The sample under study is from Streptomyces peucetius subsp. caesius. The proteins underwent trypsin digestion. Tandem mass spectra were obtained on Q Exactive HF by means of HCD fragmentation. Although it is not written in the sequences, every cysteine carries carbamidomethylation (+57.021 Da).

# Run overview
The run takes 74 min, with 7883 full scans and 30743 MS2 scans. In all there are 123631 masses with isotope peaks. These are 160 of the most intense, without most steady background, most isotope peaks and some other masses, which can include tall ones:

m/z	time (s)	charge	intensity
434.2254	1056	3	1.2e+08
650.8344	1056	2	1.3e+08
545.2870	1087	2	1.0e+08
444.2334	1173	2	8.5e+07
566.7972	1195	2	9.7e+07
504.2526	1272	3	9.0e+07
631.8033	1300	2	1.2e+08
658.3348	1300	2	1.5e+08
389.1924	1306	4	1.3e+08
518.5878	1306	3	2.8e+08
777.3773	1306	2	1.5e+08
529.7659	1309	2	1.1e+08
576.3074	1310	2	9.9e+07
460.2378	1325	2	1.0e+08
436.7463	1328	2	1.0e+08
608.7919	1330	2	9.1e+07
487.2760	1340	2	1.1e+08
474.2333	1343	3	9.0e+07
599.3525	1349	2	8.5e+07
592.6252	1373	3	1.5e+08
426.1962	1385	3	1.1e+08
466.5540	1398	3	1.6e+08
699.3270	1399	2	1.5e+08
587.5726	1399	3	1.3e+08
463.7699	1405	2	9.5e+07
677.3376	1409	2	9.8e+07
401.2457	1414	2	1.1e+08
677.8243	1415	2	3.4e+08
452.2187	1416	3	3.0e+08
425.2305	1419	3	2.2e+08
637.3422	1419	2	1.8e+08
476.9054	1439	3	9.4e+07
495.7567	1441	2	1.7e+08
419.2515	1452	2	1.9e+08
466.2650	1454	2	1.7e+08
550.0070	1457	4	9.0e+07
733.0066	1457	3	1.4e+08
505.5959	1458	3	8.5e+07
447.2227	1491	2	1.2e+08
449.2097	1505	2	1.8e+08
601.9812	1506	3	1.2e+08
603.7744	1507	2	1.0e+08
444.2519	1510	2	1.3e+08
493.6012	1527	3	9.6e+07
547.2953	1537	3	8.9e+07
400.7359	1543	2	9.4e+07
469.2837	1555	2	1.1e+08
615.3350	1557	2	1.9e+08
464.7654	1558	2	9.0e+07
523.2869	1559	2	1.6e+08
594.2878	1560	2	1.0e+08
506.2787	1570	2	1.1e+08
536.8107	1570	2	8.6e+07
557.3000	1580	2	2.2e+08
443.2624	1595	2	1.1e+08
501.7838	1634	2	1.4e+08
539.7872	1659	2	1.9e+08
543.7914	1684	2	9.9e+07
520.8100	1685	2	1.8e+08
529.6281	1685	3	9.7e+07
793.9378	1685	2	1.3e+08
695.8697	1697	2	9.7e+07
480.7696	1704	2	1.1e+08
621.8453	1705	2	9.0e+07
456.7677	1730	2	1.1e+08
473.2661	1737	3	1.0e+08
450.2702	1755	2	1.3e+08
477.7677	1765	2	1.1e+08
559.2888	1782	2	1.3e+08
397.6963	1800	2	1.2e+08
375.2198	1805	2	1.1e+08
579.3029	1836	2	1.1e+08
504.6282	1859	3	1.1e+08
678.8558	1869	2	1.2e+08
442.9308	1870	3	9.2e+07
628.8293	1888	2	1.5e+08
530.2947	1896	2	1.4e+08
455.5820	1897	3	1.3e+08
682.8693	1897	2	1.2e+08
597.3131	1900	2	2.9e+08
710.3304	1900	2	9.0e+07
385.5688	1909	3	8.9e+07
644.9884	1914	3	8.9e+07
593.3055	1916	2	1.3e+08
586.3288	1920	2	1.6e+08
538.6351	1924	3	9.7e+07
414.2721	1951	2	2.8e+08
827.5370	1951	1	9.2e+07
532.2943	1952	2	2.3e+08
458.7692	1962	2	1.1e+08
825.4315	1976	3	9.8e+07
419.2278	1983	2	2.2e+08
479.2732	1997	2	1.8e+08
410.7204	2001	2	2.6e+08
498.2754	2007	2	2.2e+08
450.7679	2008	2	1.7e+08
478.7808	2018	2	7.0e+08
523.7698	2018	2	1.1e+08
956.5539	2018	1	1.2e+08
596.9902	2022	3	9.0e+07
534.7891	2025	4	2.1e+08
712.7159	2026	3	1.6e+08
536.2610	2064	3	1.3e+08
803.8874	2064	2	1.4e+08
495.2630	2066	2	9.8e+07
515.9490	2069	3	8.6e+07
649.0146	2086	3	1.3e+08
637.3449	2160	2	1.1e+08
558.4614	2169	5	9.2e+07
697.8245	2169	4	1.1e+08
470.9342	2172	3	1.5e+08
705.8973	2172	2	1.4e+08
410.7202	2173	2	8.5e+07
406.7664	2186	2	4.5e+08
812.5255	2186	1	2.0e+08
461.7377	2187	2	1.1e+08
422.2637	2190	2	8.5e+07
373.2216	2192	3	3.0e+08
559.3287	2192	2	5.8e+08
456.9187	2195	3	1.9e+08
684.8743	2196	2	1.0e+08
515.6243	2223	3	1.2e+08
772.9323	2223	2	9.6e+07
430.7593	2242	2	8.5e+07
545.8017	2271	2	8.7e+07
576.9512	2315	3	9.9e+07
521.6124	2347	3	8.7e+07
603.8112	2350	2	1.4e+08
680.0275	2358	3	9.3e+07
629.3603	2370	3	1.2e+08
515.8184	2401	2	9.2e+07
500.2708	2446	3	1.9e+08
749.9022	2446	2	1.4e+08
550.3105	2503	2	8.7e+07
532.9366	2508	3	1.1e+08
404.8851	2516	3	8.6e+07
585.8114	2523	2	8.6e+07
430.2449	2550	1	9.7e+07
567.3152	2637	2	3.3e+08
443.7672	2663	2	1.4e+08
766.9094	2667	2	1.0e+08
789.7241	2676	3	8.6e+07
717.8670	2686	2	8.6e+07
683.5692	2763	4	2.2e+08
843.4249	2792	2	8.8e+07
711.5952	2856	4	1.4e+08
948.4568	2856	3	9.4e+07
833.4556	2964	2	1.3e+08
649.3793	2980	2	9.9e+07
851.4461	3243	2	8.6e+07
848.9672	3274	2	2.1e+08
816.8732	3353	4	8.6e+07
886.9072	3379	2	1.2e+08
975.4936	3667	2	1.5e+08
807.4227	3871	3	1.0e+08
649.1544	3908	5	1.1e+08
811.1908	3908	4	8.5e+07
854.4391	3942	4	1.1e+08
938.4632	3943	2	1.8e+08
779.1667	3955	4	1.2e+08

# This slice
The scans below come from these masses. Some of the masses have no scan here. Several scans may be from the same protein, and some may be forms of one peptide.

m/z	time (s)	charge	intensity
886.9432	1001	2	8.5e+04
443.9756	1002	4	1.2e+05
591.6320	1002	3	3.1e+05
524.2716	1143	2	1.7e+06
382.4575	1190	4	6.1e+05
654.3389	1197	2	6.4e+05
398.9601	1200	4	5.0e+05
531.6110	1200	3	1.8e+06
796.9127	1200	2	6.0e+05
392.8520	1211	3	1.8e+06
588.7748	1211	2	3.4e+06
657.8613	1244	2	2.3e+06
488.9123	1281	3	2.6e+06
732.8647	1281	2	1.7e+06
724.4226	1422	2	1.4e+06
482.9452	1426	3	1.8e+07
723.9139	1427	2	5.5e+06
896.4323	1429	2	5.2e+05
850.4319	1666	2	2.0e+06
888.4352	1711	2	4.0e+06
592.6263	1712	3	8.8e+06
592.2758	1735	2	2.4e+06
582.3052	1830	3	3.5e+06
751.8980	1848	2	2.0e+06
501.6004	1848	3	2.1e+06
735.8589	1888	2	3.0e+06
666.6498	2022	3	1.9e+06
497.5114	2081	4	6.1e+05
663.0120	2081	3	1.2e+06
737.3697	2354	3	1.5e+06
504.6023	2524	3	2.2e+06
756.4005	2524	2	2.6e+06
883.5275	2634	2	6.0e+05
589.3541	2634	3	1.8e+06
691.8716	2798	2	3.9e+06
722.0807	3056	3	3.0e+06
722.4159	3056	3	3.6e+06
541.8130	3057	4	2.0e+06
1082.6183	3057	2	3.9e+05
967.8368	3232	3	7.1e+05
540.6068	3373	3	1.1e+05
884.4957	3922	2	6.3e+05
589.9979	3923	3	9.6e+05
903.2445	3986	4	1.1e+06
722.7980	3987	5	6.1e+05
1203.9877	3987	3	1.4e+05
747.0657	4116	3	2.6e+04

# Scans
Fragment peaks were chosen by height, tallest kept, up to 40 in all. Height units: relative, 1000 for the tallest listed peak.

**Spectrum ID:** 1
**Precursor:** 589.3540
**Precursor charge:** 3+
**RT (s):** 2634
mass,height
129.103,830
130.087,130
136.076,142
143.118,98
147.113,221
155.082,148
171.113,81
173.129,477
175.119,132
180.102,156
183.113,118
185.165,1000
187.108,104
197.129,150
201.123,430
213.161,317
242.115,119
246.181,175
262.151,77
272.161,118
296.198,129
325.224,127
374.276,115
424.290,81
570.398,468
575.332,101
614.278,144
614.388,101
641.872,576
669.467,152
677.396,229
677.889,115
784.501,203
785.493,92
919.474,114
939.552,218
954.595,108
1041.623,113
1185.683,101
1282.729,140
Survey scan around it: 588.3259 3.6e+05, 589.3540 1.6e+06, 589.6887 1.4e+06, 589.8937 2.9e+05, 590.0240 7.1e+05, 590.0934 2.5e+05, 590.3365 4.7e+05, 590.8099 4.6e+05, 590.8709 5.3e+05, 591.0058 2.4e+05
Ranking:
1) LVTVAPGSSGIDVPVKVK [99%]
Annotation:
129.103 y1-H2O
130.087 y1-NH3
143.118 internal VA-CO
147.113 y1
155.082 internal PG
171.113 internal VA
173.129 internal VT-CO
183.113 internal VT-H2O
185.165 a2
197.129 internal VP
201.123 internal VT
213.161 b2
242.115 internal PGS
246.181 y2
272.161 internal TVA
296.198 b3-H2O
325.224 internal PVK
374.276 y3
424.290 internal VPVK
570.398 y5
641.872 y13(2+)
669.467 y6
677.396 y14(2+)
784.501 y7
954.595 y9
1041.623 y10
1185.683 y12
1282.729 y13

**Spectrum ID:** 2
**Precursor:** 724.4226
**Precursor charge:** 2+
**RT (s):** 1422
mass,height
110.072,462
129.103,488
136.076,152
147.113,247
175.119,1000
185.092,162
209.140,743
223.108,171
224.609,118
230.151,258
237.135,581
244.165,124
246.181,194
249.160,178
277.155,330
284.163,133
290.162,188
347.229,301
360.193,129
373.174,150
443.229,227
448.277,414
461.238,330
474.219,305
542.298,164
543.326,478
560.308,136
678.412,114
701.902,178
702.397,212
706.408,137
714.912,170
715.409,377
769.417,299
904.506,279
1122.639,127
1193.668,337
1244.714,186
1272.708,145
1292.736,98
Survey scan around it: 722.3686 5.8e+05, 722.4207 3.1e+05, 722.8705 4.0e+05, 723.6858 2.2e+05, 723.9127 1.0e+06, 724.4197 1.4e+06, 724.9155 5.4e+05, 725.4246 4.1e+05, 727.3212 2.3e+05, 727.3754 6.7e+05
Ranking:
1) HVATLRPEPATVR picked at isotope +1 [55%]
Annotation:
110.072 H immonium
175.119 y1
209.140 a2
237.135 b2
290.162 b3-H2O
543.326 y5
678.412 b6
714.912 prec-H2O(2+)
715.409 prec-H2O(2+) isotope
769.417 y7
904.506 b8
1122.639 y10-NH3
1193.668 y11-NH3
1244.714 a12
1272.708 b12
1292.736 y12-NH3

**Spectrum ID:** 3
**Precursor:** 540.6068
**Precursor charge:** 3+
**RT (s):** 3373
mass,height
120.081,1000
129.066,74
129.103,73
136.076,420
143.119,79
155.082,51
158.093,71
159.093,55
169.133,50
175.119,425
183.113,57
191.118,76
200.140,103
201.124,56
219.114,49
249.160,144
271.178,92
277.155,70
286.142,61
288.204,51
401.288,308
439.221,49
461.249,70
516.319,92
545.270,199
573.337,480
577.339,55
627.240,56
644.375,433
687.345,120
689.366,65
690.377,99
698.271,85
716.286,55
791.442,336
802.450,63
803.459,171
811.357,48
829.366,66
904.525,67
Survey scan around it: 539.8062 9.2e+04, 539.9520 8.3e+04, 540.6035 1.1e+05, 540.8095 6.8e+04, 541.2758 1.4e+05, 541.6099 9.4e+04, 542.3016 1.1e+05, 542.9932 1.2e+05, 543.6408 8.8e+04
Ranking:
1) AGAGGDESALFAGDLLR [99%]
Source protein: Peptide chain release factor 1 (prfA, A0ABY6ICG0)
Annotation:
120.081 F immonium
129.066 b2
158.093 y1-NH3
175.119 y1
191.118 internal FA-CO
219.114 internal FA
271.178 y2-NH3
286.142 internal GDL
288.204 y2
401.288 y3
516.319 y4
573.337 y5
627.240 b8-H2O
644.375 y6
698.271 b9-H2O
716.286 b9
791.442 y7
811.357 b10-H2O
829.366 b10
904.525 y8

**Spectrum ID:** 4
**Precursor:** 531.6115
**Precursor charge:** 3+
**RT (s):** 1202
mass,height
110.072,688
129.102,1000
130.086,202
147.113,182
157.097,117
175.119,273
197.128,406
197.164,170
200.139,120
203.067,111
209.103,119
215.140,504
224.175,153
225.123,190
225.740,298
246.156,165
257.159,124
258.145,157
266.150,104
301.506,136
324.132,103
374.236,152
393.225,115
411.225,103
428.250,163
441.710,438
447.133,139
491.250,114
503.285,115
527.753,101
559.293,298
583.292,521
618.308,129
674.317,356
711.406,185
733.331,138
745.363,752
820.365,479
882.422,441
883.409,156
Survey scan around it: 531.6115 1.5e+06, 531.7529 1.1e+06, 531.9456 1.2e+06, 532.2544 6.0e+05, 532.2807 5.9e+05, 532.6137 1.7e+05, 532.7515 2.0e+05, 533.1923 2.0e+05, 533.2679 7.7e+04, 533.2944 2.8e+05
Ranking:
1) KLADPSVHADQANAR [99%]
Source protein: Peptide chain release factor 1 (prfA, A0ABY6ICG0)
Annotation:
110.072 H immonium
175.119 y1
209.103 internal HA
224.175 b2-H2O
246.156 y2
324.132 internal HAD
411.225 b4-NH3
428.250 b4
441.710 y8(2+)
491.250 y9(2+)
559.293 y5
583.292 y11(2+)
674.317 y6
711.406 b7
745.363 y7
882.422 y8
Probable second peptide in the scan: ELSDDEVQK (2+), giving y1 147.113, y4 503.285, y5 618.308, y6 733.331, y7 820.365

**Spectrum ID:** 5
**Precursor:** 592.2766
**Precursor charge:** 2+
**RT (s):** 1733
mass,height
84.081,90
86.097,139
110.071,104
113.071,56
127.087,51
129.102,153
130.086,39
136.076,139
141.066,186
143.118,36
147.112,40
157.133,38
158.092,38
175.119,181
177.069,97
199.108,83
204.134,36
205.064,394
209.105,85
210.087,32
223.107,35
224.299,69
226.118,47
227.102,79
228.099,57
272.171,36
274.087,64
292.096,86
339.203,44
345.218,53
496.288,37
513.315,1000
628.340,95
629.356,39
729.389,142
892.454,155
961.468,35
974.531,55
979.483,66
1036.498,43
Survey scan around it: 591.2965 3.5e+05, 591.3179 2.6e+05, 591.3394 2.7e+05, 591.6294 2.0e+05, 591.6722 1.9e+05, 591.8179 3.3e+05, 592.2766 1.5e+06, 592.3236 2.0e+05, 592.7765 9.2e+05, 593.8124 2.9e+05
Ranking:
1) M[+15.9949]GSYTDPAGIR [99%]
Annotation:
86.097 L/I immonium
136.076 Y immonium
141.066 b2-CH4SO
158.092 y1-NH3
175.119 y1
177.069 a2
205.064 b2
226.118 internal PAG
228.099 b3-CH4SO
274.087 b3-H2O
292.096 b3
339.203 internal PAGI
496.288 y5-NH3
513.315 y5
628.340 y6
729.389 y7
892.454 y8
961.468 y9-H2O
979.483 y9
1036.498 y10

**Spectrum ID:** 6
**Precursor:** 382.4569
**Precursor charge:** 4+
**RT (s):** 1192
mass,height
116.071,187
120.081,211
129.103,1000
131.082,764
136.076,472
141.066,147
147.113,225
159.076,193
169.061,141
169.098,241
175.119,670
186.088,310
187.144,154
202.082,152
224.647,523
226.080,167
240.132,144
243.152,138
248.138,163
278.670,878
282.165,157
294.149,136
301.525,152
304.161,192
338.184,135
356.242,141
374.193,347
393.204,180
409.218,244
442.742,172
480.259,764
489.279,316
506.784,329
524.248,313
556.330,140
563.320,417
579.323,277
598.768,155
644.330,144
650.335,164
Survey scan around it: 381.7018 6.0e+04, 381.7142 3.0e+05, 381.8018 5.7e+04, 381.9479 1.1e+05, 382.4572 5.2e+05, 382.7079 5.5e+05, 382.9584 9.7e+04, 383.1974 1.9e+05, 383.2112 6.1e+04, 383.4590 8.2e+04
Ranking:
1) SAENIKVNDAPGRR [99%]
Annotation:
131.082 a2
141.066 b2-H2O
159.076 b2
175.119 y1
243.152 y4(2+)
278.670 y5(2+)
393.204 y7(2+)
442.742 y8(2+)
506.784 y9(2+)
556.330 y5
563.320 y10(2+)

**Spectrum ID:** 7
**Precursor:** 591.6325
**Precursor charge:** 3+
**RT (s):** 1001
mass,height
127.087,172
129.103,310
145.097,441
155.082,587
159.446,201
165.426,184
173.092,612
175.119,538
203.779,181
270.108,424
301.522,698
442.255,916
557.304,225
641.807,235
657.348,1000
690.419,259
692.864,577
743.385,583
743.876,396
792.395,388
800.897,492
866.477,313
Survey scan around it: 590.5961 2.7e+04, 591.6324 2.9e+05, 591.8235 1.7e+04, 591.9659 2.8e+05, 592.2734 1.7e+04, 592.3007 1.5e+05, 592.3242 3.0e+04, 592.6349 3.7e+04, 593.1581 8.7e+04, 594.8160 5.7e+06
Ranking:
1) ATDTAEATEPETKPRR [90%]
Annotation:
145.097 a2
155.082 b2-H2O
173.092 b2
175.119 y1
270.108 b3-H2O
442.255 y7(2+)
557.304 y9(2+)
657.348 y11(2+)
692.864 y12(2+)
743.385 y13(2+)
792.395 y14-NH3(2+)
800.897 y14(2+)
866.477 y7-NH3

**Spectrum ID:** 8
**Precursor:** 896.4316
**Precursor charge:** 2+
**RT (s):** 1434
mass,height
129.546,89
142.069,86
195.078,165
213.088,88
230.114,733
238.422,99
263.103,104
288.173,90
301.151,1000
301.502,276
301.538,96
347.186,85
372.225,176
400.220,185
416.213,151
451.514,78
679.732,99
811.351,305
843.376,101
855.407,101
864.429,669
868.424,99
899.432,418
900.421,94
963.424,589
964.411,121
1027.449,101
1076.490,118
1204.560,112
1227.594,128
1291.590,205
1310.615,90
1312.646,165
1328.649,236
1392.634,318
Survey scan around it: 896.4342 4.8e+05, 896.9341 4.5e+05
Ranking:
1) TQAVTSQIPDRDM[+15.9949]GEK [99%]
Annotation:
213.088 b2-NH3
230.114 b2
301.151 b3
372.225 a4
400.220 b4
416.213 y4-CH4SO
864.429 prec-CH4SO(2+)
963.424 y8
1076.490 y9
1204.560 y10
1227.594 y11-CH4SO
1291.590 y11
1312.646 b12
1328.649 y12-CH4SO
1392.634 y12

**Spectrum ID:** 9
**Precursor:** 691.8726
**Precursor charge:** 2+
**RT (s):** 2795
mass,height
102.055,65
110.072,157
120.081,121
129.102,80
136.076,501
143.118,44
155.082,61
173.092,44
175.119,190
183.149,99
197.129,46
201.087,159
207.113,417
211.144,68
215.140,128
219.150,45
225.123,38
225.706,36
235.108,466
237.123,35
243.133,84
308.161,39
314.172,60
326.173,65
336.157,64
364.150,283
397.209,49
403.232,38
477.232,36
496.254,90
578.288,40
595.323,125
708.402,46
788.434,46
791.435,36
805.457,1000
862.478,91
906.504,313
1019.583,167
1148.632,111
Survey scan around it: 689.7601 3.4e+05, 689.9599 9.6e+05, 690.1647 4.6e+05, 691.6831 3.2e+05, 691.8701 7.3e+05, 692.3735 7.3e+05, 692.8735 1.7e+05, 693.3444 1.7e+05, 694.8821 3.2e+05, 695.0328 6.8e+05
Ranking:
1) YAELTPIVGTYR [99%]
Source protein: Peptide chain release factor 1 (prfA, A0ABY6ICG0)
Annotation:
102.055 E immonium
136.076 Y immonium
173.092 internal AE-CO
175.119 y1
183.149 internal PI-CO
197.129 internal LT-H2O
201.087 internal AE
207.113 a2
211.144 internal PI
215.140 internal LT
225.123 internal EL-H2O
235.108 b2
243.133 internal EL
314.172 internal AEL
336.157 a3
364.150 b3
403.232 y7(2+)
477.232 b4
496.254 y4
578.288 b5
595.323 y5
708.402 y6
805.457 y7
906.504 y8
1019.583 y9
1148.632 y10

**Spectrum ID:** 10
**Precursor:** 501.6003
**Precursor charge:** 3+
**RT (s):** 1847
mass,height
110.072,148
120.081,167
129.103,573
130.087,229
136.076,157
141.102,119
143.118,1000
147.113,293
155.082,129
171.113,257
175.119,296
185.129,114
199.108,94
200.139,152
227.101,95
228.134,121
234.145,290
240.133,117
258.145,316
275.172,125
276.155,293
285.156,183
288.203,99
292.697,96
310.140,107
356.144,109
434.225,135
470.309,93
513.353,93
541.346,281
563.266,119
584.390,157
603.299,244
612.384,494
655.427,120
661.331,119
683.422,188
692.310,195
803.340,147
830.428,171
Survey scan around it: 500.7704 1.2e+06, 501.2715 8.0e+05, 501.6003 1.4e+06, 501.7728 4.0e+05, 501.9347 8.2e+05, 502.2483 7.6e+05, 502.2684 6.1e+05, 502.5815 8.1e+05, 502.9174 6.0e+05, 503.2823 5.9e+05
Ranking:
1) SRLLAAAQEEAESK [99%]
Source protein: Peptide chain release factor 1 (prfA, A0ABY6ICG0)
Annotation:
129.103 y1-H2O
130.087 y1-NH3
147.113 y1
234.145 y2
434.225 y4
470.309 b4
513.353 a5
541.346 b5
563.266 y5
584.390 a6
612.384 b6
655.427 a7
683.422 b7
692.310 y6
803.340 y7-NH3

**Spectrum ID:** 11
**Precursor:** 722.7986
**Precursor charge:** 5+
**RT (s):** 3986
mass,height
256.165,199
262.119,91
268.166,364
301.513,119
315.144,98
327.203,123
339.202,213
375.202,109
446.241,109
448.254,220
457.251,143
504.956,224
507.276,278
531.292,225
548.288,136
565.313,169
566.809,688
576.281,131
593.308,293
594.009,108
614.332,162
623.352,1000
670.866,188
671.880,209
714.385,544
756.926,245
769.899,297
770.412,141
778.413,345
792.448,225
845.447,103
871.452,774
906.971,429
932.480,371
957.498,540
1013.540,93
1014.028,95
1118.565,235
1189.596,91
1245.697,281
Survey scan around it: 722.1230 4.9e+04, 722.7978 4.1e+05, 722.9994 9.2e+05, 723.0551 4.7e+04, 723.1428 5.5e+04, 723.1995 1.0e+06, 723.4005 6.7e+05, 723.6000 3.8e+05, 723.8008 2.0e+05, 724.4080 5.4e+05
Ranking:
1) KPAGLSHVEAAALPVAALTAWQSLVDTAEVRPGQR [90%]
Annotation:
256.165 internal AAL
268.166 internal PVA
315.144 internal WQ
327.203 internal AAAL
339.202 internal PAGL
448.254 b14(3+)
457.251 y4
504.956 b16(3+)
507.276 y9(2+)
531.292 b11(2+)
566.809 b12(2+)
614.332 y11(2+)
623.352 b13(2+)
670.866 y12(2+)
671.880 b14(2+)
714.385 y13(2+)
756.926 b16(2+)
769.899 y14-NH3(2+)
778.413 y14(2+)
792.448 b17(2+)
871.452 y15(2+)
906.971 y16(2+)
957.498 y17(2+)
1013.540 y9
1014.028 y18(2+)
1245.697 b13

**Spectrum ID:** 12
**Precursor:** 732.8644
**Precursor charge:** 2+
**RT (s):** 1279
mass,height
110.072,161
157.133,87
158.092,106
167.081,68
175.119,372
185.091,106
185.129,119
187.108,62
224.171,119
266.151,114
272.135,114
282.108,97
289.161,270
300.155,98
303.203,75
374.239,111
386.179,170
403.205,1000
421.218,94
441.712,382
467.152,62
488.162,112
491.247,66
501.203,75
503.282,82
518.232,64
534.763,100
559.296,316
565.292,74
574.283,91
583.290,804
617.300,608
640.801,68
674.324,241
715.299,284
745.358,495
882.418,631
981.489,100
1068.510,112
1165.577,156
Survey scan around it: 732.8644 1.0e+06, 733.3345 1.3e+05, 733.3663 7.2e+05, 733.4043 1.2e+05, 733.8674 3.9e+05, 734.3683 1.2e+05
Against scan 4, the neutral mass is about 128.10 Da lighter. Shared peaks include scan 4's y1, y5, y6, y7, y8, y8(2+), y9(2+) and y11(2+). Moved by the same mass: that scan's b4 to 300.155 (b3 here).
Ranking:
1) LADPSVHADQANAR [98%]
Source protein: Peptide chain release factor 1 (prfA, A0ABY6ICG0)
Annotation:
110.072 H immonium
157.133 a2
158.092 y1-NH3
167.081 internal PS-H2O
175.119 y1
185.091 internal PS
185.129 b2
187.108 internal SV
300.155 b3
421.218 internal PSVH
441.712 y8(2+)
491.247 y9(2+)
534.763 y10(2+)
559.296 y5
565.292 b6-H2O
574.283 y11-H2O(2+)
583.290 y11(2+)
640.801 y12(2+)
674.324 y6
745.358 y7
882.418 y8
981.489 y9
1068.510 y10
1165.577 y11

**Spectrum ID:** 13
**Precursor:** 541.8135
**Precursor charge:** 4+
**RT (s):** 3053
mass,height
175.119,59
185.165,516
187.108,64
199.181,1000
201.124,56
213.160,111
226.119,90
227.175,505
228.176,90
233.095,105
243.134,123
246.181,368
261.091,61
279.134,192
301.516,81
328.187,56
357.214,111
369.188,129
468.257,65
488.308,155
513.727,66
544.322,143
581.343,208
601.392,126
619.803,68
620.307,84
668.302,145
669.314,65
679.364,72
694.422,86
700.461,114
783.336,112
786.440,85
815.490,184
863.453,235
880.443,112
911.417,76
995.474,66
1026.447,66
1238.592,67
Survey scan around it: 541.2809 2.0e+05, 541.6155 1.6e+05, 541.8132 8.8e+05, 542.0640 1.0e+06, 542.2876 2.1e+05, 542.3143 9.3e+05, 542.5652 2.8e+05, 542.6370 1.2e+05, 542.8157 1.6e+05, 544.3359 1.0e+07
Ranking:
1) LLLVPRDPSDDKDVILEVK [90%]
Source protein: Peptide chain release factor 1 (prfA, A0ABY6ICG0)
Annotation:
185.165 internal LV-CO
199.181 a2
213.160 internal LV
227.175 b2
243.134 internal LE
246.181 y2
328.187 internal DVI
357.214 y3-H2O
369.188 internal PRD
468.257 internal VPRD
488.308 y4
601.392 y5
668.302 internal PRDPSD
679.364 y12(2+)
700.461 y6
815.490 y7
863.453 y15(2+)

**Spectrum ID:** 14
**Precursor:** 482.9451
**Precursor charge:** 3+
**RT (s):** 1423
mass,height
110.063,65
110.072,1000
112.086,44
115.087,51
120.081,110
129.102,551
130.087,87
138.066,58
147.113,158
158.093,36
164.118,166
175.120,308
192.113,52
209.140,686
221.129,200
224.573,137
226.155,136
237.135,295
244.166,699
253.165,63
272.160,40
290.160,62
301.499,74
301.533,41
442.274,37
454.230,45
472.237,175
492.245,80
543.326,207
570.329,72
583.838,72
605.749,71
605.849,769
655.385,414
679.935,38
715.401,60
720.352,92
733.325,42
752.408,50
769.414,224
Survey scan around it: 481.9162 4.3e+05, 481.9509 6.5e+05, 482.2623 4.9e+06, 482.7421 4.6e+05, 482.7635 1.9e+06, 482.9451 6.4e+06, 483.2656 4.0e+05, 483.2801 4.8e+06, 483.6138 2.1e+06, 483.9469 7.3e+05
Ranking:
1) HVATLRPEPATVR [99%]
Annotation:
110.072 H immonium
112.086 R-NH3 immonium
158.093 y1-NH3
175.120 y1
209.140 a2
237.135 b2
272.160 internal VAT
290.160 b3-H2O
442.274 internal ATLR
543.326 y5
570.329 y10(2+)
605.849 y11(2+)
655.385 y12(2+)
769.414 y7

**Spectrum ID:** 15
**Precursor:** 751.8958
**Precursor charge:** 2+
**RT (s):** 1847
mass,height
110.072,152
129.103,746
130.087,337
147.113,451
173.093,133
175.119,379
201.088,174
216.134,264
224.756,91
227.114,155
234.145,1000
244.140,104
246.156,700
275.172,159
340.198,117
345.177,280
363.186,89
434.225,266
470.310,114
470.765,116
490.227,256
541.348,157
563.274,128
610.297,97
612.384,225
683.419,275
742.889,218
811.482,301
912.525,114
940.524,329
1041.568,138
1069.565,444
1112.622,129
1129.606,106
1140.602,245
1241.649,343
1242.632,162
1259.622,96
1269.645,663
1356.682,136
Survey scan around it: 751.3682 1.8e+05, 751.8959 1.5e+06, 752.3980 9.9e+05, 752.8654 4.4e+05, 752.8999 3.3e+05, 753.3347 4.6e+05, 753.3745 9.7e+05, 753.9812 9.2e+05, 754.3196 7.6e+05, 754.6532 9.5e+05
Same neutral mass as scan 10, in a different charge state and at about the same time. Shared peaks include that scan's b4, b5, b6, b7, y1, y2 and y4.
Ranking:
1) SRLLAAAQEEAESK [99%]
Source protein: Peptide chain release factor 1 (prfA, A0ABY6ICG0)
Annotation:
129.103 y1-H2O
130.087 y1-NH3
147.113 y1
173.093 internal EA-CO
201.088 internal EA
216.134 y2-H2O
227.114 b2-NH3
234.145 y2
244.140 b2
340.198 b3-NH3
345.177 y3-H2O
363.186 y3
434.225 y4
470.310 b4
470.765 b9(2+)
541.348 b5
612.384 b6
683.419 b7
742.889 prec-H2O(2+)
811.482 b8
912.525 a9
940.524 b9
1041.568 a10
1069.565 b10
1140.602 b11
1241.649 y12-H2O
1242.632 y12-NH3
1269.645 b12
1356.682 b13

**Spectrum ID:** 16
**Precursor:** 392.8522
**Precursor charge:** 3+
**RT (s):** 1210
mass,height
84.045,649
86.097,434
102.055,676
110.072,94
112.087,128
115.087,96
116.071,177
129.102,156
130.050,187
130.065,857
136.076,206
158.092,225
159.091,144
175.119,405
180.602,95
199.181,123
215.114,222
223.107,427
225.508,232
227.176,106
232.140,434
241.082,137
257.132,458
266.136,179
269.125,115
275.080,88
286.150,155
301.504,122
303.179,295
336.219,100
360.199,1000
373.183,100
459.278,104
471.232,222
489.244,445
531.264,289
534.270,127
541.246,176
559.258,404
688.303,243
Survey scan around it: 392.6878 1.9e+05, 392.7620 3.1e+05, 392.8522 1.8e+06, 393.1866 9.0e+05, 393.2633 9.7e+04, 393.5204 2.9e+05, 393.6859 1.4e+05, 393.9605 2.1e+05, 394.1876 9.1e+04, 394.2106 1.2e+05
Ranking:
1) ERSWEEGAGR [99%]
Annotation:
84.045 E-H2O immonium
102.055 a1
112.087 R-NH3 immonium
158.092 y1-NH3
159.091 W immonium
175.119 y1
180.602 y4(2+)
215.114 y2-NH3
232.140 y2
269.125 b2-NH3
286.150 b2
303.179 y3
360.199 y4
373.183 b3
471.232 y5-H2O
489.244 y5
531.264 a4
541.246 b4-H2O
559.258 b4
688.303 b5

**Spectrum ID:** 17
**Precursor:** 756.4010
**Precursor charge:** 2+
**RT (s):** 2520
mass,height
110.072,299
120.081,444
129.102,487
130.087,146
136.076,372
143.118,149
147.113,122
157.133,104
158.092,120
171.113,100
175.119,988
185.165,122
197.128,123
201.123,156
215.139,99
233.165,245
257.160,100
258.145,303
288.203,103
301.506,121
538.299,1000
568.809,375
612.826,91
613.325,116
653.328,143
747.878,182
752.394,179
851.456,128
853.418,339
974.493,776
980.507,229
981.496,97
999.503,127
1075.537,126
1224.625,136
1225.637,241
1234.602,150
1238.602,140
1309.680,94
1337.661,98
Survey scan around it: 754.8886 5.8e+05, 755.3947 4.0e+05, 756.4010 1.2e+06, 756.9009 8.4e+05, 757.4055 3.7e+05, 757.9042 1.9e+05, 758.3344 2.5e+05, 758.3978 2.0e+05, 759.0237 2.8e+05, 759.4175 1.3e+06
Ranking:
1) FLDREVVDTYVR [99%]
Source protein: NADH-quinone oxidoreductase subunit L (OGH68_21460, A0ABY6IAN8)
Annotation:
120.081 F immonium
136.076 Y immonium
158.092 y1-NH3
175.119 y1
233.165 a2
257.160 y2-NH3
538.299 y4
568.809 y9(2+)
653.328 y5
747.878 prec-NH3(2+)
752.394 y6
851.456 y7
974.493 b8
980.507 y8
1075.537 b9
1234.602 y10-NH3
1238.602 b10
1309.680 a11
1337.661 b11

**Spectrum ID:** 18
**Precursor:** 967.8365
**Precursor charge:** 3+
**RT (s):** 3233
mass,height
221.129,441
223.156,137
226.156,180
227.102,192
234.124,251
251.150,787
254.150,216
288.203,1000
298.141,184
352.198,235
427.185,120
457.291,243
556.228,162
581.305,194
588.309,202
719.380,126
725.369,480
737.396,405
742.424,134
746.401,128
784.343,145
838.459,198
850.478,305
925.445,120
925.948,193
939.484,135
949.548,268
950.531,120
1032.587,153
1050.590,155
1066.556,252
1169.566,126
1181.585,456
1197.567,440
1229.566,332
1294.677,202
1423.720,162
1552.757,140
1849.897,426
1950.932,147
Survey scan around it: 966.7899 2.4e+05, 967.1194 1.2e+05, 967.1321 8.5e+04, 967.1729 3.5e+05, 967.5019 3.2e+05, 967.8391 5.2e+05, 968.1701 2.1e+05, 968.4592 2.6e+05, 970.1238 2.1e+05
Ranking:
1) IHTSAAGVLVTPEAEEIDVEIHANDLR picked at isotope +2 [99%]
Source protein: Peptide chain release factor 1 (prfA, A0ABY6ICG0)
Annotation:
223.156 a2
227.102 internal PE
251.150 b2
288.203 y2
298.141 internal PEA
352.198 b3
427.185 internal PEAE
556.228 internal PEAEE
581.305 b6
588.309 y5
719.380 b8-H2O
725.369 y6
737.396 b8
838.459 y7
850.478 b9
925.445 y16(2+)
925.948 y16(2+) isotope
949.548 b10
1032.587 b11-H2O
1050.590 b11
1066.556 y9
1181.585 y10
1294.677 y11
1423.720 y12
1552.757 y13
1849.897 y16
1950.932 y17

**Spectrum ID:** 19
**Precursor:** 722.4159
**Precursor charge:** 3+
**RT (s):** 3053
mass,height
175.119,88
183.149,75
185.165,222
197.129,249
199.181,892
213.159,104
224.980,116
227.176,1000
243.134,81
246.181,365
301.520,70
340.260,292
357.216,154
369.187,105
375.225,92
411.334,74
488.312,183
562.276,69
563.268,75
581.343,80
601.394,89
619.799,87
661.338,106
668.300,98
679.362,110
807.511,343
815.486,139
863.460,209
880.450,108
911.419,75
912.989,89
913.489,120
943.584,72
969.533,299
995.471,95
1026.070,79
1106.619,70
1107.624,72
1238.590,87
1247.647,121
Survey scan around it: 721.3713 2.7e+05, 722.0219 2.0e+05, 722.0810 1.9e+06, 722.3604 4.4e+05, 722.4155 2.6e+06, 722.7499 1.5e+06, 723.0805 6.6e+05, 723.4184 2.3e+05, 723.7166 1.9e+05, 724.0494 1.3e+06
Ranking:
1) LLLVPRDPSDDKDVILEVK picked at isotope +1 [99%]
Source protein: Peptide chain release factor 1 (prfA, A0ABY6ICG0)
Annotation:
185.165 internal LV-CO
197.129 internal VP
199.181 a2
213.159 internal LV
227.176 b2
243.134 internal LE
246.181 y2
340.260 b3
357.216 y3-H2O
369.187 internal PRD
375.225 y3
488.312 y4
601.394 y5
668.300 internal PRDPSD
679.362 y12(2+)
807.511 b7
815.486 y7
863.460 y15(2+)
912.989 y16(2+)
913.489 y16(2+) isotope
943.584 y8
969.533 y17(2+)
1026.070 y18(2+)
1106.619 b10
1107.624 b10 isotope

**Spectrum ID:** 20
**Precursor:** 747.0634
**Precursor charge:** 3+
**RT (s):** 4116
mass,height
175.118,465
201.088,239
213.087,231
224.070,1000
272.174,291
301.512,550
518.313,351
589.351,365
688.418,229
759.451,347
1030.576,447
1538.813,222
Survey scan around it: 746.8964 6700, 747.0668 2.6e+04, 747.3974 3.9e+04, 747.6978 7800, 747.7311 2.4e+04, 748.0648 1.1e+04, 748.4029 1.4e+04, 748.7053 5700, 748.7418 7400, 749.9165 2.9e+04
Ranking:
1) IELGAAEEPDAIAEAAVAMVLR [90%]
Annotation:
175.118 y1
201.088 internal AE
213.087 internal PD
518.313 y4
589.351 y5
688.418 y6
759.451 y7
1030.576 y10

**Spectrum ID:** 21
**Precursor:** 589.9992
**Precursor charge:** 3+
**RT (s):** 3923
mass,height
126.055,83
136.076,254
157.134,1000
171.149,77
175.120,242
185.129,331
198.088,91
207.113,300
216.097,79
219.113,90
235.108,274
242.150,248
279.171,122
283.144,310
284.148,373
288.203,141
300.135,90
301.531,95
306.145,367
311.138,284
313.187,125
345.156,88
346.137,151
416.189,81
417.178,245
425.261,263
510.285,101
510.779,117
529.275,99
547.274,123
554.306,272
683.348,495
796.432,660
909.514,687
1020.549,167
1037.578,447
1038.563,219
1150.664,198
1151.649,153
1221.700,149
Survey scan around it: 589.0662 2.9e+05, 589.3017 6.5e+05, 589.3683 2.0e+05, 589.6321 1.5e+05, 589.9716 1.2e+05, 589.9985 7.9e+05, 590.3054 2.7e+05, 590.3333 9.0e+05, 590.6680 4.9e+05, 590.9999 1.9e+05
Ranking:
1) ALQSFALQLLEEHLR [99%]
Source protein: Metal-sensitive transcriptional regulator (OGH68_17010, A0ABY6I7Q2)
Annotation:
157.134 a2
175.120 y1
185.129 b2
198.088 internal QS-H2O
207.113 internal SF-CO
216.097 internal QS
219.113 internal FA
235.108 internal SF
242.150 internal LQ
288.203 y2
306.145 internal SFA
313.187 b3
425.261 y3
510.285 y8-H2O(2+)
510.779 y8-NH3(2+)
529.275 b5-H2O
554.306 y4
683.348 y5
796.432 y6
909.514 y7
1020.549 y8-NH3
1037.578 y8
1150.664 y9
1221.700 y10

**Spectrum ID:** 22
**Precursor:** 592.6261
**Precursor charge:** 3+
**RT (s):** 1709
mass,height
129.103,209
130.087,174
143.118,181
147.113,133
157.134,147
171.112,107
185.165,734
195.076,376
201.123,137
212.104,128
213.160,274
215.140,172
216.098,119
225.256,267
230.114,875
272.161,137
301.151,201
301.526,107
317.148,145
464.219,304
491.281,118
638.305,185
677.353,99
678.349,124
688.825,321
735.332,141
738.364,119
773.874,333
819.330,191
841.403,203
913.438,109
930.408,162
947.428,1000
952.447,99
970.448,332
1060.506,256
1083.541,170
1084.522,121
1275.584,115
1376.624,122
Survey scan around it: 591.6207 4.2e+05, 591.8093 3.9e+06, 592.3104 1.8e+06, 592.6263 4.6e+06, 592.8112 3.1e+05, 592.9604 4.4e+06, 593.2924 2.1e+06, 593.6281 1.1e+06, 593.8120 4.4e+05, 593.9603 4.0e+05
Against scan 8, the neutral mass is about 15.99 Da lighter. The peaks in common include that scan's b2 and b3. Shifted by that mass: that scan's y8 to 947.428, y9 to 1060.506, y11 to 1275.584, y12 to 1376.624.
Ranking:
1) TQAVTSQIPDRDMGEK [99%]
Annotation:
129.103 y1-H2O
130.087 y1-NH3
143.118 internal AV-CO
147.113 y1
171.112 internal AV
201.123 internal VT
212.104 b2-H2O
216.098 internal SQ
230.114 b2
272.161 internal AVT
301.151 b3
317.148 internal TSQ
464.219 y4
638.305 y11(2+)
688.825 y12(2+)
735.332 y6
738.364 y13(2+)
773.874 y14(2+)
930.408 y8-NH3
947.428 y8
1060.506 y9
1275.584 y11
1376.624 y12

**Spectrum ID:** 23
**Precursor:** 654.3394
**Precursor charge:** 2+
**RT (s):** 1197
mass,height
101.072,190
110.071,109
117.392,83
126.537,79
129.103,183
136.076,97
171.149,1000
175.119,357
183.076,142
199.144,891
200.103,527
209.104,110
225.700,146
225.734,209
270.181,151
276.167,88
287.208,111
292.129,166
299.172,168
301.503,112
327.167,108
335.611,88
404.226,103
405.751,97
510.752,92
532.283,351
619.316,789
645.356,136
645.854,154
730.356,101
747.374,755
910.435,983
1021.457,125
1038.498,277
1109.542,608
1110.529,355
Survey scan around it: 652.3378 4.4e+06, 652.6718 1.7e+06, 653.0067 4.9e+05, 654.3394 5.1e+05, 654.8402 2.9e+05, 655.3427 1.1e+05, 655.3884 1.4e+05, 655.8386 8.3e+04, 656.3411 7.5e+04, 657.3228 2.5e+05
Ranking:
1) VVAQYQSGAQTR [99%]
Source protein: Molybdopterin oxidoreductase family protein (OGH68_11240, A0ABY6I8A7)
Annotation:
101.072 Q immonium
136.076 Y immonium
171.149 a2
175.119 y1
199.144 b2
200.103 internal AQ
270.181 b3
276.167 y2
292.129 internal QY
299.172 internal VAQ
404.226 y3
510.752 y9-H2O(2+)
532.283 y5
619.316 y6
747.374 y7
910.435 y8
1038.498 y9
1109.542 y10

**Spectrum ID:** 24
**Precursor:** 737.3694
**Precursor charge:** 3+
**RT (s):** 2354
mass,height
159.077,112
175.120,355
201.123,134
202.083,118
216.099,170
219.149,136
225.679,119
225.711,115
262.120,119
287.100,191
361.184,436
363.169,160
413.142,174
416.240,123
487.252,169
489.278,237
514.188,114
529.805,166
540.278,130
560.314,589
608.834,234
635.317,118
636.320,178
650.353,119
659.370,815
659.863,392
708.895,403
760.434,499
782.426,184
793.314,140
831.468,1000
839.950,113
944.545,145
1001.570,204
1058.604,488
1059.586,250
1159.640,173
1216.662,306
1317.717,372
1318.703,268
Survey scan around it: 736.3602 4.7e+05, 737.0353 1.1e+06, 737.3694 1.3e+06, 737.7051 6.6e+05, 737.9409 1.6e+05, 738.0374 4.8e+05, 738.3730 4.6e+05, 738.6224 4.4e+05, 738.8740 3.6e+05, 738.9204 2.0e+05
Ranking:
1) SGGGGDTNFVTGTGGIATVAKGER picked at isotope +1 [99%]
Annotation:
159.077 internal TG
175.120 y1
201.123 internal VT
202.083 b3
216.099 internal TN
262.120 internal NF
287.100 internal GGGD
361.184 y3
363.169 internal TNF
413.142 b6-H2O
416.240 y8(2+)
489.278 y4
514.188 b7-H2O
529.805 y11(2+)
560.314 y5
608.834 y13(2+)
650.353 y14-H2O(2+)
659.370 y14(2+)
708.895 y15(2+)
760.434 y7
782.426 y16(2+)
793.314 b9
831.468 y8
944.545 y9
1001.570 y10
1058.604 y11
1159.640 y12
1216.662 y13
1317.717 y14

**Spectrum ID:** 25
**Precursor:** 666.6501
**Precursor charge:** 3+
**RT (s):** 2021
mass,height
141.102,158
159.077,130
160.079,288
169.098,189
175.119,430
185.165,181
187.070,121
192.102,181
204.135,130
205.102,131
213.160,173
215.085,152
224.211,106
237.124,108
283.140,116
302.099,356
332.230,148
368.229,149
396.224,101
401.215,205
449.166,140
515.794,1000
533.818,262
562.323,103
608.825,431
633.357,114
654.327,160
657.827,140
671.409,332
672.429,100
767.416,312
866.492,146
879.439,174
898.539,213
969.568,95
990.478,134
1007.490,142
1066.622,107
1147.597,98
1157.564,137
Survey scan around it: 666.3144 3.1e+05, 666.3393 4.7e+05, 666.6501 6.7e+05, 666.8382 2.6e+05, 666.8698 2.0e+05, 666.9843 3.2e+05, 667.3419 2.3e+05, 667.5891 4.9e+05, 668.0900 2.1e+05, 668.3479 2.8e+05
Ranking:
1) MTEFQQELNDQATEKGK picked at isotope +1 [90%]
Annotation:
204.135 y2
205.102 a2
215.085 b2-H2O
332.230 y3
562.323 y5
633.357 y6
990.478 y9

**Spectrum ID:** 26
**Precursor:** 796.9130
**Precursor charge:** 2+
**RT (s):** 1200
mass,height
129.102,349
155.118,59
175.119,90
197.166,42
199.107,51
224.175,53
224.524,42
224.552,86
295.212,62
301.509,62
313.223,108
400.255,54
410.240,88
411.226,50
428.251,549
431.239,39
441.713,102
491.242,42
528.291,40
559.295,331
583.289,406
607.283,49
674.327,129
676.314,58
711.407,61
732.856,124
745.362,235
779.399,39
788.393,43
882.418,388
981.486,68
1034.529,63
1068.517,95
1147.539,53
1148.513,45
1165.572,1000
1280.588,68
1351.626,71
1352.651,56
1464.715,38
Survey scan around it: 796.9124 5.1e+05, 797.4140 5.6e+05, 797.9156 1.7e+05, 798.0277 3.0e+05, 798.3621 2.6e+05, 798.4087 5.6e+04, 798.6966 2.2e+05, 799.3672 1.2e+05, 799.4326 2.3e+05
The same neutral mass as scan 4, in a different charge state and at about the same time. The peaks in common include that scan's y1, y5, y6, y7, y8, y8(2+), y9(2+) and y11(2+).
Ranking:
1) KLADPSVHADQANAR [99%]
Source protein: Peptide chain release factor 1 (prfA, A0ABY6ICG0)
Annotation:
175.119 y1
224.175 b2-H2O
295.212 b3-H2O
313.223 b3
400.255 a4
410.240 b4-H2O
411.226 b4-NH3
428.251 b4
431.239 y4
441.713 y8(2+)
491.242 y9(2+)
559.295 y5
583.289 y11(2+)
607.283 internal PSVHAD
674.327 y6
676.314 y13(2+)
711.407 b7
732.856 y14(2+)
745.362 y7
788.393 prec-NH3(2+)
882.418 y8
981.486 y9
1034.529 b10
1068.517 y10
1165.572 y11
1280.588 y12
1351.626 y13
1464.715 y14

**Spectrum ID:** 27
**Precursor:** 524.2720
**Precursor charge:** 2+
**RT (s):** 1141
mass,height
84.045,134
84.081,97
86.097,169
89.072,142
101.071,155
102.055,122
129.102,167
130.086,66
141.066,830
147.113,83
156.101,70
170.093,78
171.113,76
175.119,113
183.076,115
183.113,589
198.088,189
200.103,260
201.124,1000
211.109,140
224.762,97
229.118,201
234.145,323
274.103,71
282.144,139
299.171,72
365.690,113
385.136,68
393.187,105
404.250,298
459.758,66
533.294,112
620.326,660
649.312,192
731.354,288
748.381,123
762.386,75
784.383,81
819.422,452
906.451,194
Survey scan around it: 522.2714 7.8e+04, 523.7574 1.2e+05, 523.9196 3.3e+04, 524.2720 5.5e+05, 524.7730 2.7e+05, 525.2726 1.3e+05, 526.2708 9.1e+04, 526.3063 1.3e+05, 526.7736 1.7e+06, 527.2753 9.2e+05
Ranking:
1) EVAQSEGLSK [99%]
Source protein: Aldehyde dehydrogenase family protein (OGH68_22985, A0ABY6IAL2)
Annotation:
84.045 E-H2O immonium
84.081 K-NH3 immonium
86.097 L/I immonium
101.071 Q immonium
102.055 a1
129.102 y1-H2O
130.086 y1-NH3
147.113 y1
171.113 internal VA
200.103 internal AQ
201.124 a2
211.109 b2-H2O
229.118 b2
234.145 y2
274.103 internal SEG
282.144 b3-H2O
299.171 internal VAQ
365.690 y7-H2O(2+)
404.250 y4
533.294 y5
620.326 y6
731.354 y7-NH3
748.381 y7
819.422 y8

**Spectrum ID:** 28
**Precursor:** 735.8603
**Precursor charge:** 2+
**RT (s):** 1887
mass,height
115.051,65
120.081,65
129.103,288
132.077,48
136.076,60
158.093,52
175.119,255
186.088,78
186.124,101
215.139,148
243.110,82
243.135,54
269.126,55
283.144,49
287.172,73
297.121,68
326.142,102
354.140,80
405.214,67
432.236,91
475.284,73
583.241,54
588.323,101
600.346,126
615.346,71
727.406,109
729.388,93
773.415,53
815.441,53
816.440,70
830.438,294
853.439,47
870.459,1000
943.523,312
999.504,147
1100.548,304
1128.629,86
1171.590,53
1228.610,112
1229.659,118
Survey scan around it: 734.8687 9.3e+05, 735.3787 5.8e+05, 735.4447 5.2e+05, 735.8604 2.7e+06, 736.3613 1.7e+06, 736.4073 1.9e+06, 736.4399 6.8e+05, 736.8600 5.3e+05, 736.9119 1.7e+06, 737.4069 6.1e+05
Ranking:
1) GGQGATEPGQGVWAR [99%]
Source protein: Peptide chain release factor 1 (prfA, A0ABY6ICG0)
Annotation:
115.051 b2
158.093 y1-NH3
175.119 y1
186.088 internal GQ
243.110 b3
354.140 b5-NH3
432.236 y3
588.323 y5
773.415 y7
853.439 y8-NH3
870.459 y8
999.504 y9
1100.548 y10
1171.590 y11
1228.610 y12
Probable second peptide in the scan: ELTGKLTEATGPVR (2+), giving b2 243.135, y6 600.346, y7 729.388, y8 830.438, y9 943.523

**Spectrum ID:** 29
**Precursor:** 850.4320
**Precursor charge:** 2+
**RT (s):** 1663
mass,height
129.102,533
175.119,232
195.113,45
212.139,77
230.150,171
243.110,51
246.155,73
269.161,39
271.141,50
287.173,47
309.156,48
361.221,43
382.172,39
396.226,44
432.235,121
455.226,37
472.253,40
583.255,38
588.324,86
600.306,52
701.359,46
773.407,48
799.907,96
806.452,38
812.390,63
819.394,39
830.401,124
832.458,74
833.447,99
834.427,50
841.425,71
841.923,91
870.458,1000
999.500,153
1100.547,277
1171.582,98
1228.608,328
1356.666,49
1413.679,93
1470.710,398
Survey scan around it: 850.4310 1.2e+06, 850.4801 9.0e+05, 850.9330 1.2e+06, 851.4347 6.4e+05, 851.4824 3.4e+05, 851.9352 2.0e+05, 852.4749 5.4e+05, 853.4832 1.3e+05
Against scan 28, this peptide measures about 229.14 Da heavier. The peaks in common include scan 28's y3, y5, y7, y8, y9, y10, y11 and y12. Shifted by that mass: scan 28's b3 to 472.253 (b5 here).
Ranking:
1) TKGGQGATEPGQGVWAR [99%]
Source protein: Peptide chain release factor 1 (prfA, A0ABY6ICG0)
Annotation:
175.119 y1
212.139 b2-H2O
230.150 b2
243.110 internal GGQ
246.155 y2
269.161 b3-H2O
287.173 b3
432.235 y3
455.226 b5-NH3
472.253 b5
588.324 y5
600.306 b7
701.359 b8
773.407 y7
799.907 y16(2+)
812.390 b9-H2O
830.401 b9
841.425 prec-H2O(2+)
841.923 prec-NH3(2+)
870.458 y8
999.500 y9
1100.547 y10
1171.582 y11
1228.608 y12
1356.666 y13
1413.679 y14
1470.710 y15

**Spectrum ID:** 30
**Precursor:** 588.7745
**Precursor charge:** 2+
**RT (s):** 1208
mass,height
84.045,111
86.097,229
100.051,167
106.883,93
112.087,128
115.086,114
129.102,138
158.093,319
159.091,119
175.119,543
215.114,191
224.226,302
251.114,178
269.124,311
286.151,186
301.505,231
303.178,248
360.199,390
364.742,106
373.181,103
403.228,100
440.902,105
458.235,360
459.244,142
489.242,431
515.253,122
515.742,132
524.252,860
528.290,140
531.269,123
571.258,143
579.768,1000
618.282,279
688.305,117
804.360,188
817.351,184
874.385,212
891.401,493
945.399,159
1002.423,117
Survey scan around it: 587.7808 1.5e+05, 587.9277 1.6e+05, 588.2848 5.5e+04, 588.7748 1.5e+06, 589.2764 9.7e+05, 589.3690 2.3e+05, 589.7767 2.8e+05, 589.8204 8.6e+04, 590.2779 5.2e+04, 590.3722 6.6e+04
Same neutral mass as scan 16, at another charge and at about the same time. Shared peaks include scan 16's b2, b3, b5, y1, y3, y4 and y5.
Ranking:
1) ERSWEEGAGR [99%]
Annotation:
84.045 E-H2O immonium
112.087 R-NH3 immonium
158.093 y1-NH3
159.091 W immonium
175.119 y1
215.114 y2-NH3
269.124 b2-NH3
286.151 b2
303.178 y3
360.199 y4
373.181 b3
489.242 y5
515.253 y9-H2O(2+)
515.742 y9-NH3(2+)
524.252 y9(2+)
579.768 prec-H2O(2+)
618.282 y6
688.305 b5
804.360 y7
817.351 b6
874.385 b7
891.401 y8
945.399 b8
1002.423 b9

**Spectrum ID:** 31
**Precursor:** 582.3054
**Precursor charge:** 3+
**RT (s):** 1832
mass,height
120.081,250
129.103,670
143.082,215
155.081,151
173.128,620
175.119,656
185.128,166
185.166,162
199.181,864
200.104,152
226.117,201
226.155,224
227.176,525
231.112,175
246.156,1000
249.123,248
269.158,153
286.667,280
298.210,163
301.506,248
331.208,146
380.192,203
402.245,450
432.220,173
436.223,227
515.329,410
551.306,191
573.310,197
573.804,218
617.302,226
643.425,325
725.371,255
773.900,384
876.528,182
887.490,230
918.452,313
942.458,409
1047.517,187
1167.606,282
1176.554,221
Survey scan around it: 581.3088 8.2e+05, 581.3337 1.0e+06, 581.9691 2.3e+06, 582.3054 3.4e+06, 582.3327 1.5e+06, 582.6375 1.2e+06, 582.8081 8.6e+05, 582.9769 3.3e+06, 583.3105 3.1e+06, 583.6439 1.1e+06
Ranking:
1) LLAAAQEEAESKAADAR picked at isotope +1 [99%]
Source protein: Peptide chain release factor 1 (prfA, A0ABY6ICG0)
Annotation:
175.119 y1
199.181 a2
227.176 b2
246.156 y2
298.210 b3
432.220 y4
918.452 y9
1047.517 y10
1176.554 y11

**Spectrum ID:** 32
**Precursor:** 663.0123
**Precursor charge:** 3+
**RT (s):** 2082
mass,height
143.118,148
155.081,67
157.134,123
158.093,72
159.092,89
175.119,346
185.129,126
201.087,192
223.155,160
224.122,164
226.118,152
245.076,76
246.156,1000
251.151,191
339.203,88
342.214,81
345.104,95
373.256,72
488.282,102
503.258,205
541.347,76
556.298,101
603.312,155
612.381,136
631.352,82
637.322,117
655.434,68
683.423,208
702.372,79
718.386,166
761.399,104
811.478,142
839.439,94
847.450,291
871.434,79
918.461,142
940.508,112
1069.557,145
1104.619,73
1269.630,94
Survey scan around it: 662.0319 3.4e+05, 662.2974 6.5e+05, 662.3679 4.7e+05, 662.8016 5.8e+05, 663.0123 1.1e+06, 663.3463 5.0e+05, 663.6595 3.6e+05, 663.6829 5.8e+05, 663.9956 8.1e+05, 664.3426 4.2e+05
Compared with scan 10, the neutral mass is about 484.24 Da heavier. The peaks in common include scan 10's b5, b6 and b7. Moved by the same mass: that scan's y1 to 631.352 (y6 here), y2 to 718.386 (y7 here), y4 to 918.461 (y9 here).
Ranking:
1) SRLLAAAQEEAESKAADAR [99%]
Source protein: Peptide chain release factor 1 (prfA, A0ABY6ICG0)
Annotation:
157.134 internal LA-CO
158.093 y1-NH3
175.119 y1
185.129 internal LA
201.087 internal EA
246.156 y2
342.214 b7(2+)
503.258 y5
541.347 b5
612.381 b6
631.352 y6
683.423 b7
718.386 y7
811.478 b8
871.434 b17(2+)
918.461 y9
940.508 b9
1069.557 b10
1269.630 b12

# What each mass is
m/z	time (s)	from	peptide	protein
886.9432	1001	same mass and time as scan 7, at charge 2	ATDTAEATEPETKPRR	-
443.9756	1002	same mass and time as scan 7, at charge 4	ATDTAEATEPETKPRR	-
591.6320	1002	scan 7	ATDTAEATEPETKPRR	-
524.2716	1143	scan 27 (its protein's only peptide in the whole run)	EVAQSEGLSK	Aldehyde dehydrogenase family protein (A0ABY6IAL2) (rests on one peptide)
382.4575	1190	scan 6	SAENIKVNDAPGRR	-
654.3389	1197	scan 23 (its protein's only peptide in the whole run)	VVAQYQSGAQTR	Molybdopterin oxidoreductase family protein (A0ABY6I8A7) (rests on one peptide)
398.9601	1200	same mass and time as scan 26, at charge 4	KLADPSVHADQANAR	prfA
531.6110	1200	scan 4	KLADPSVHADQANAR	prfA
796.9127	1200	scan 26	KLADPSVHADQANAR	prfA
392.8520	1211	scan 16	ERSWEEGAGR	-
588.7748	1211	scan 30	ERSWEEGAGR	-
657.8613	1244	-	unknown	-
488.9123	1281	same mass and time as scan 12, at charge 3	LADPSVHADQANAR	prfA
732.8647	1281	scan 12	LADPSVHADQANAR	prfA
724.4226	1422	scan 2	HVATLRPEPATVR picked at isotope +1 (uncertain)	-
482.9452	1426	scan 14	HVATLRPEPATVR	-
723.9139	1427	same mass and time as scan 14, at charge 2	HVATLRPEPATVR	-
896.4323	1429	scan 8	TQAVTSQIPDRDM[+15.9949]GEK	-
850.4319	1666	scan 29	TKGGQGATEPGQGVWAR	prfA
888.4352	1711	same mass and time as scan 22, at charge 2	TQAVTSQIPDRDMGEK	-
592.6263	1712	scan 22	TQAVTSQIPDRDMGEK	-
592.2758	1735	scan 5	M[+15.9949]GSYTDPAGIR	-
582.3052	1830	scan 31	LLAAAQEEAESKAADAR picked at isotope +1	prfA
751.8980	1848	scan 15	SRLLAAAQEEAESK	prfA
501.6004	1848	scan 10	SRLLAAAQEEAESK	prfA
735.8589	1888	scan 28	GGQGATEPGQGVWAR	prfA
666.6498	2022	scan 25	MTEFQQELNDQATEKGK picked at isotope +1	-
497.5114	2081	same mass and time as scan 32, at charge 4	SRLLAAAQEEAESKAADAR	prfA
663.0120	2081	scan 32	SRLLAAAQEEAESKAADAR	prfA
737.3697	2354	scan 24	SGGGGDTNFVTGTGGIATVAKGER picked at isotope +1	-
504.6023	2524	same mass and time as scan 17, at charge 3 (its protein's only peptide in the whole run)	FLDREVVDTYVR	NADH-quinone oxidoreductase subunit L (A0ABY6IAN8) (rests on one peptide)
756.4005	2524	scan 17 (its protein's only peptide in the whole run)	FLDREVVDTYVR	NADH-quinone oxidoreductase subunit L (A0ABY6IAN8) (rests on one peptide)
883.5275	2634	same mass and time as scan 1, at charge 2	LVTVAPGSSGIDVPVKVK	-
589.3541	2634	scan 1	LVTVAPGSSGIDVPVKVK	-
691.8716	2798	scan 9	YAELTPIVGTYR	prfA
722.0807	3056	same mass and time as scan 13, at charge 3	LLLVPRDPSDDKDVILEVK	prfA
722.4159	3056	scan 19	LLLVPRDPSDDKDVILEVK picked at isotope +1	prfA
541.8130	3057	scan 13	LLLVPRDPSDDKDVILEVK	prfA
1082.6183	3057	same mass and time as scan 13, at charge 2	LLLVPRDPSDDKDVILEVK	prfA
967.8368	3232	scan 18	IHTSAAGVLVTPEAEEIDVEIHANDLR picked at isotope +2	prfA
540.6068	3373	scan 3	AGAGGDESALFAGDLLR	prfA
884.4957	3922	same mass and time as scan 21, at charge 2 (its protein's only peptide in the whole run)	ALQSFALQLLEEHLR	Metal-sensitive transcriptional regulator (A0ABY6I7Q2) (rests on one peptide)
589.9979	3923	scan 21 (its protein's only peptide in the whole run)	ALQSFALQLLEEHLR	Metal-sensitive transcriptional regulator (A0ABY6I7Q2) (rests on one peptide)
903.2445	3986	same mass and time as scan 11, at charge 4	KPAGLSHVEAAALPVAALTAWQSLVDTAEVRPGQR	-
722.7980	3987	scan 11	KPAGLSHVEAAALPVAALTAWQSLVDTAEVRPGQR	-
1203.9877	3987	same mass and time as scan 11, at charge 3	KPAGLSHVEAAALPVAALTAWQSLVDTAEVRPGQR	-
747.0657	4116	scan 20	IELGAAEEPDAIAEAAVAMVLR	-

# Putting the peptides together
- Scans 3, 4, 9, 10, 12, 13, 15, 18, 19, 26, 28, 29, 31 and 32: 11 peptides of Peptide chain release factor 1 (prfA, A0ABY6ICG0). These scans cover residues 18-32, 38-49, 91-126, 161-177, 199-225 and 278-296 of its 359 residues.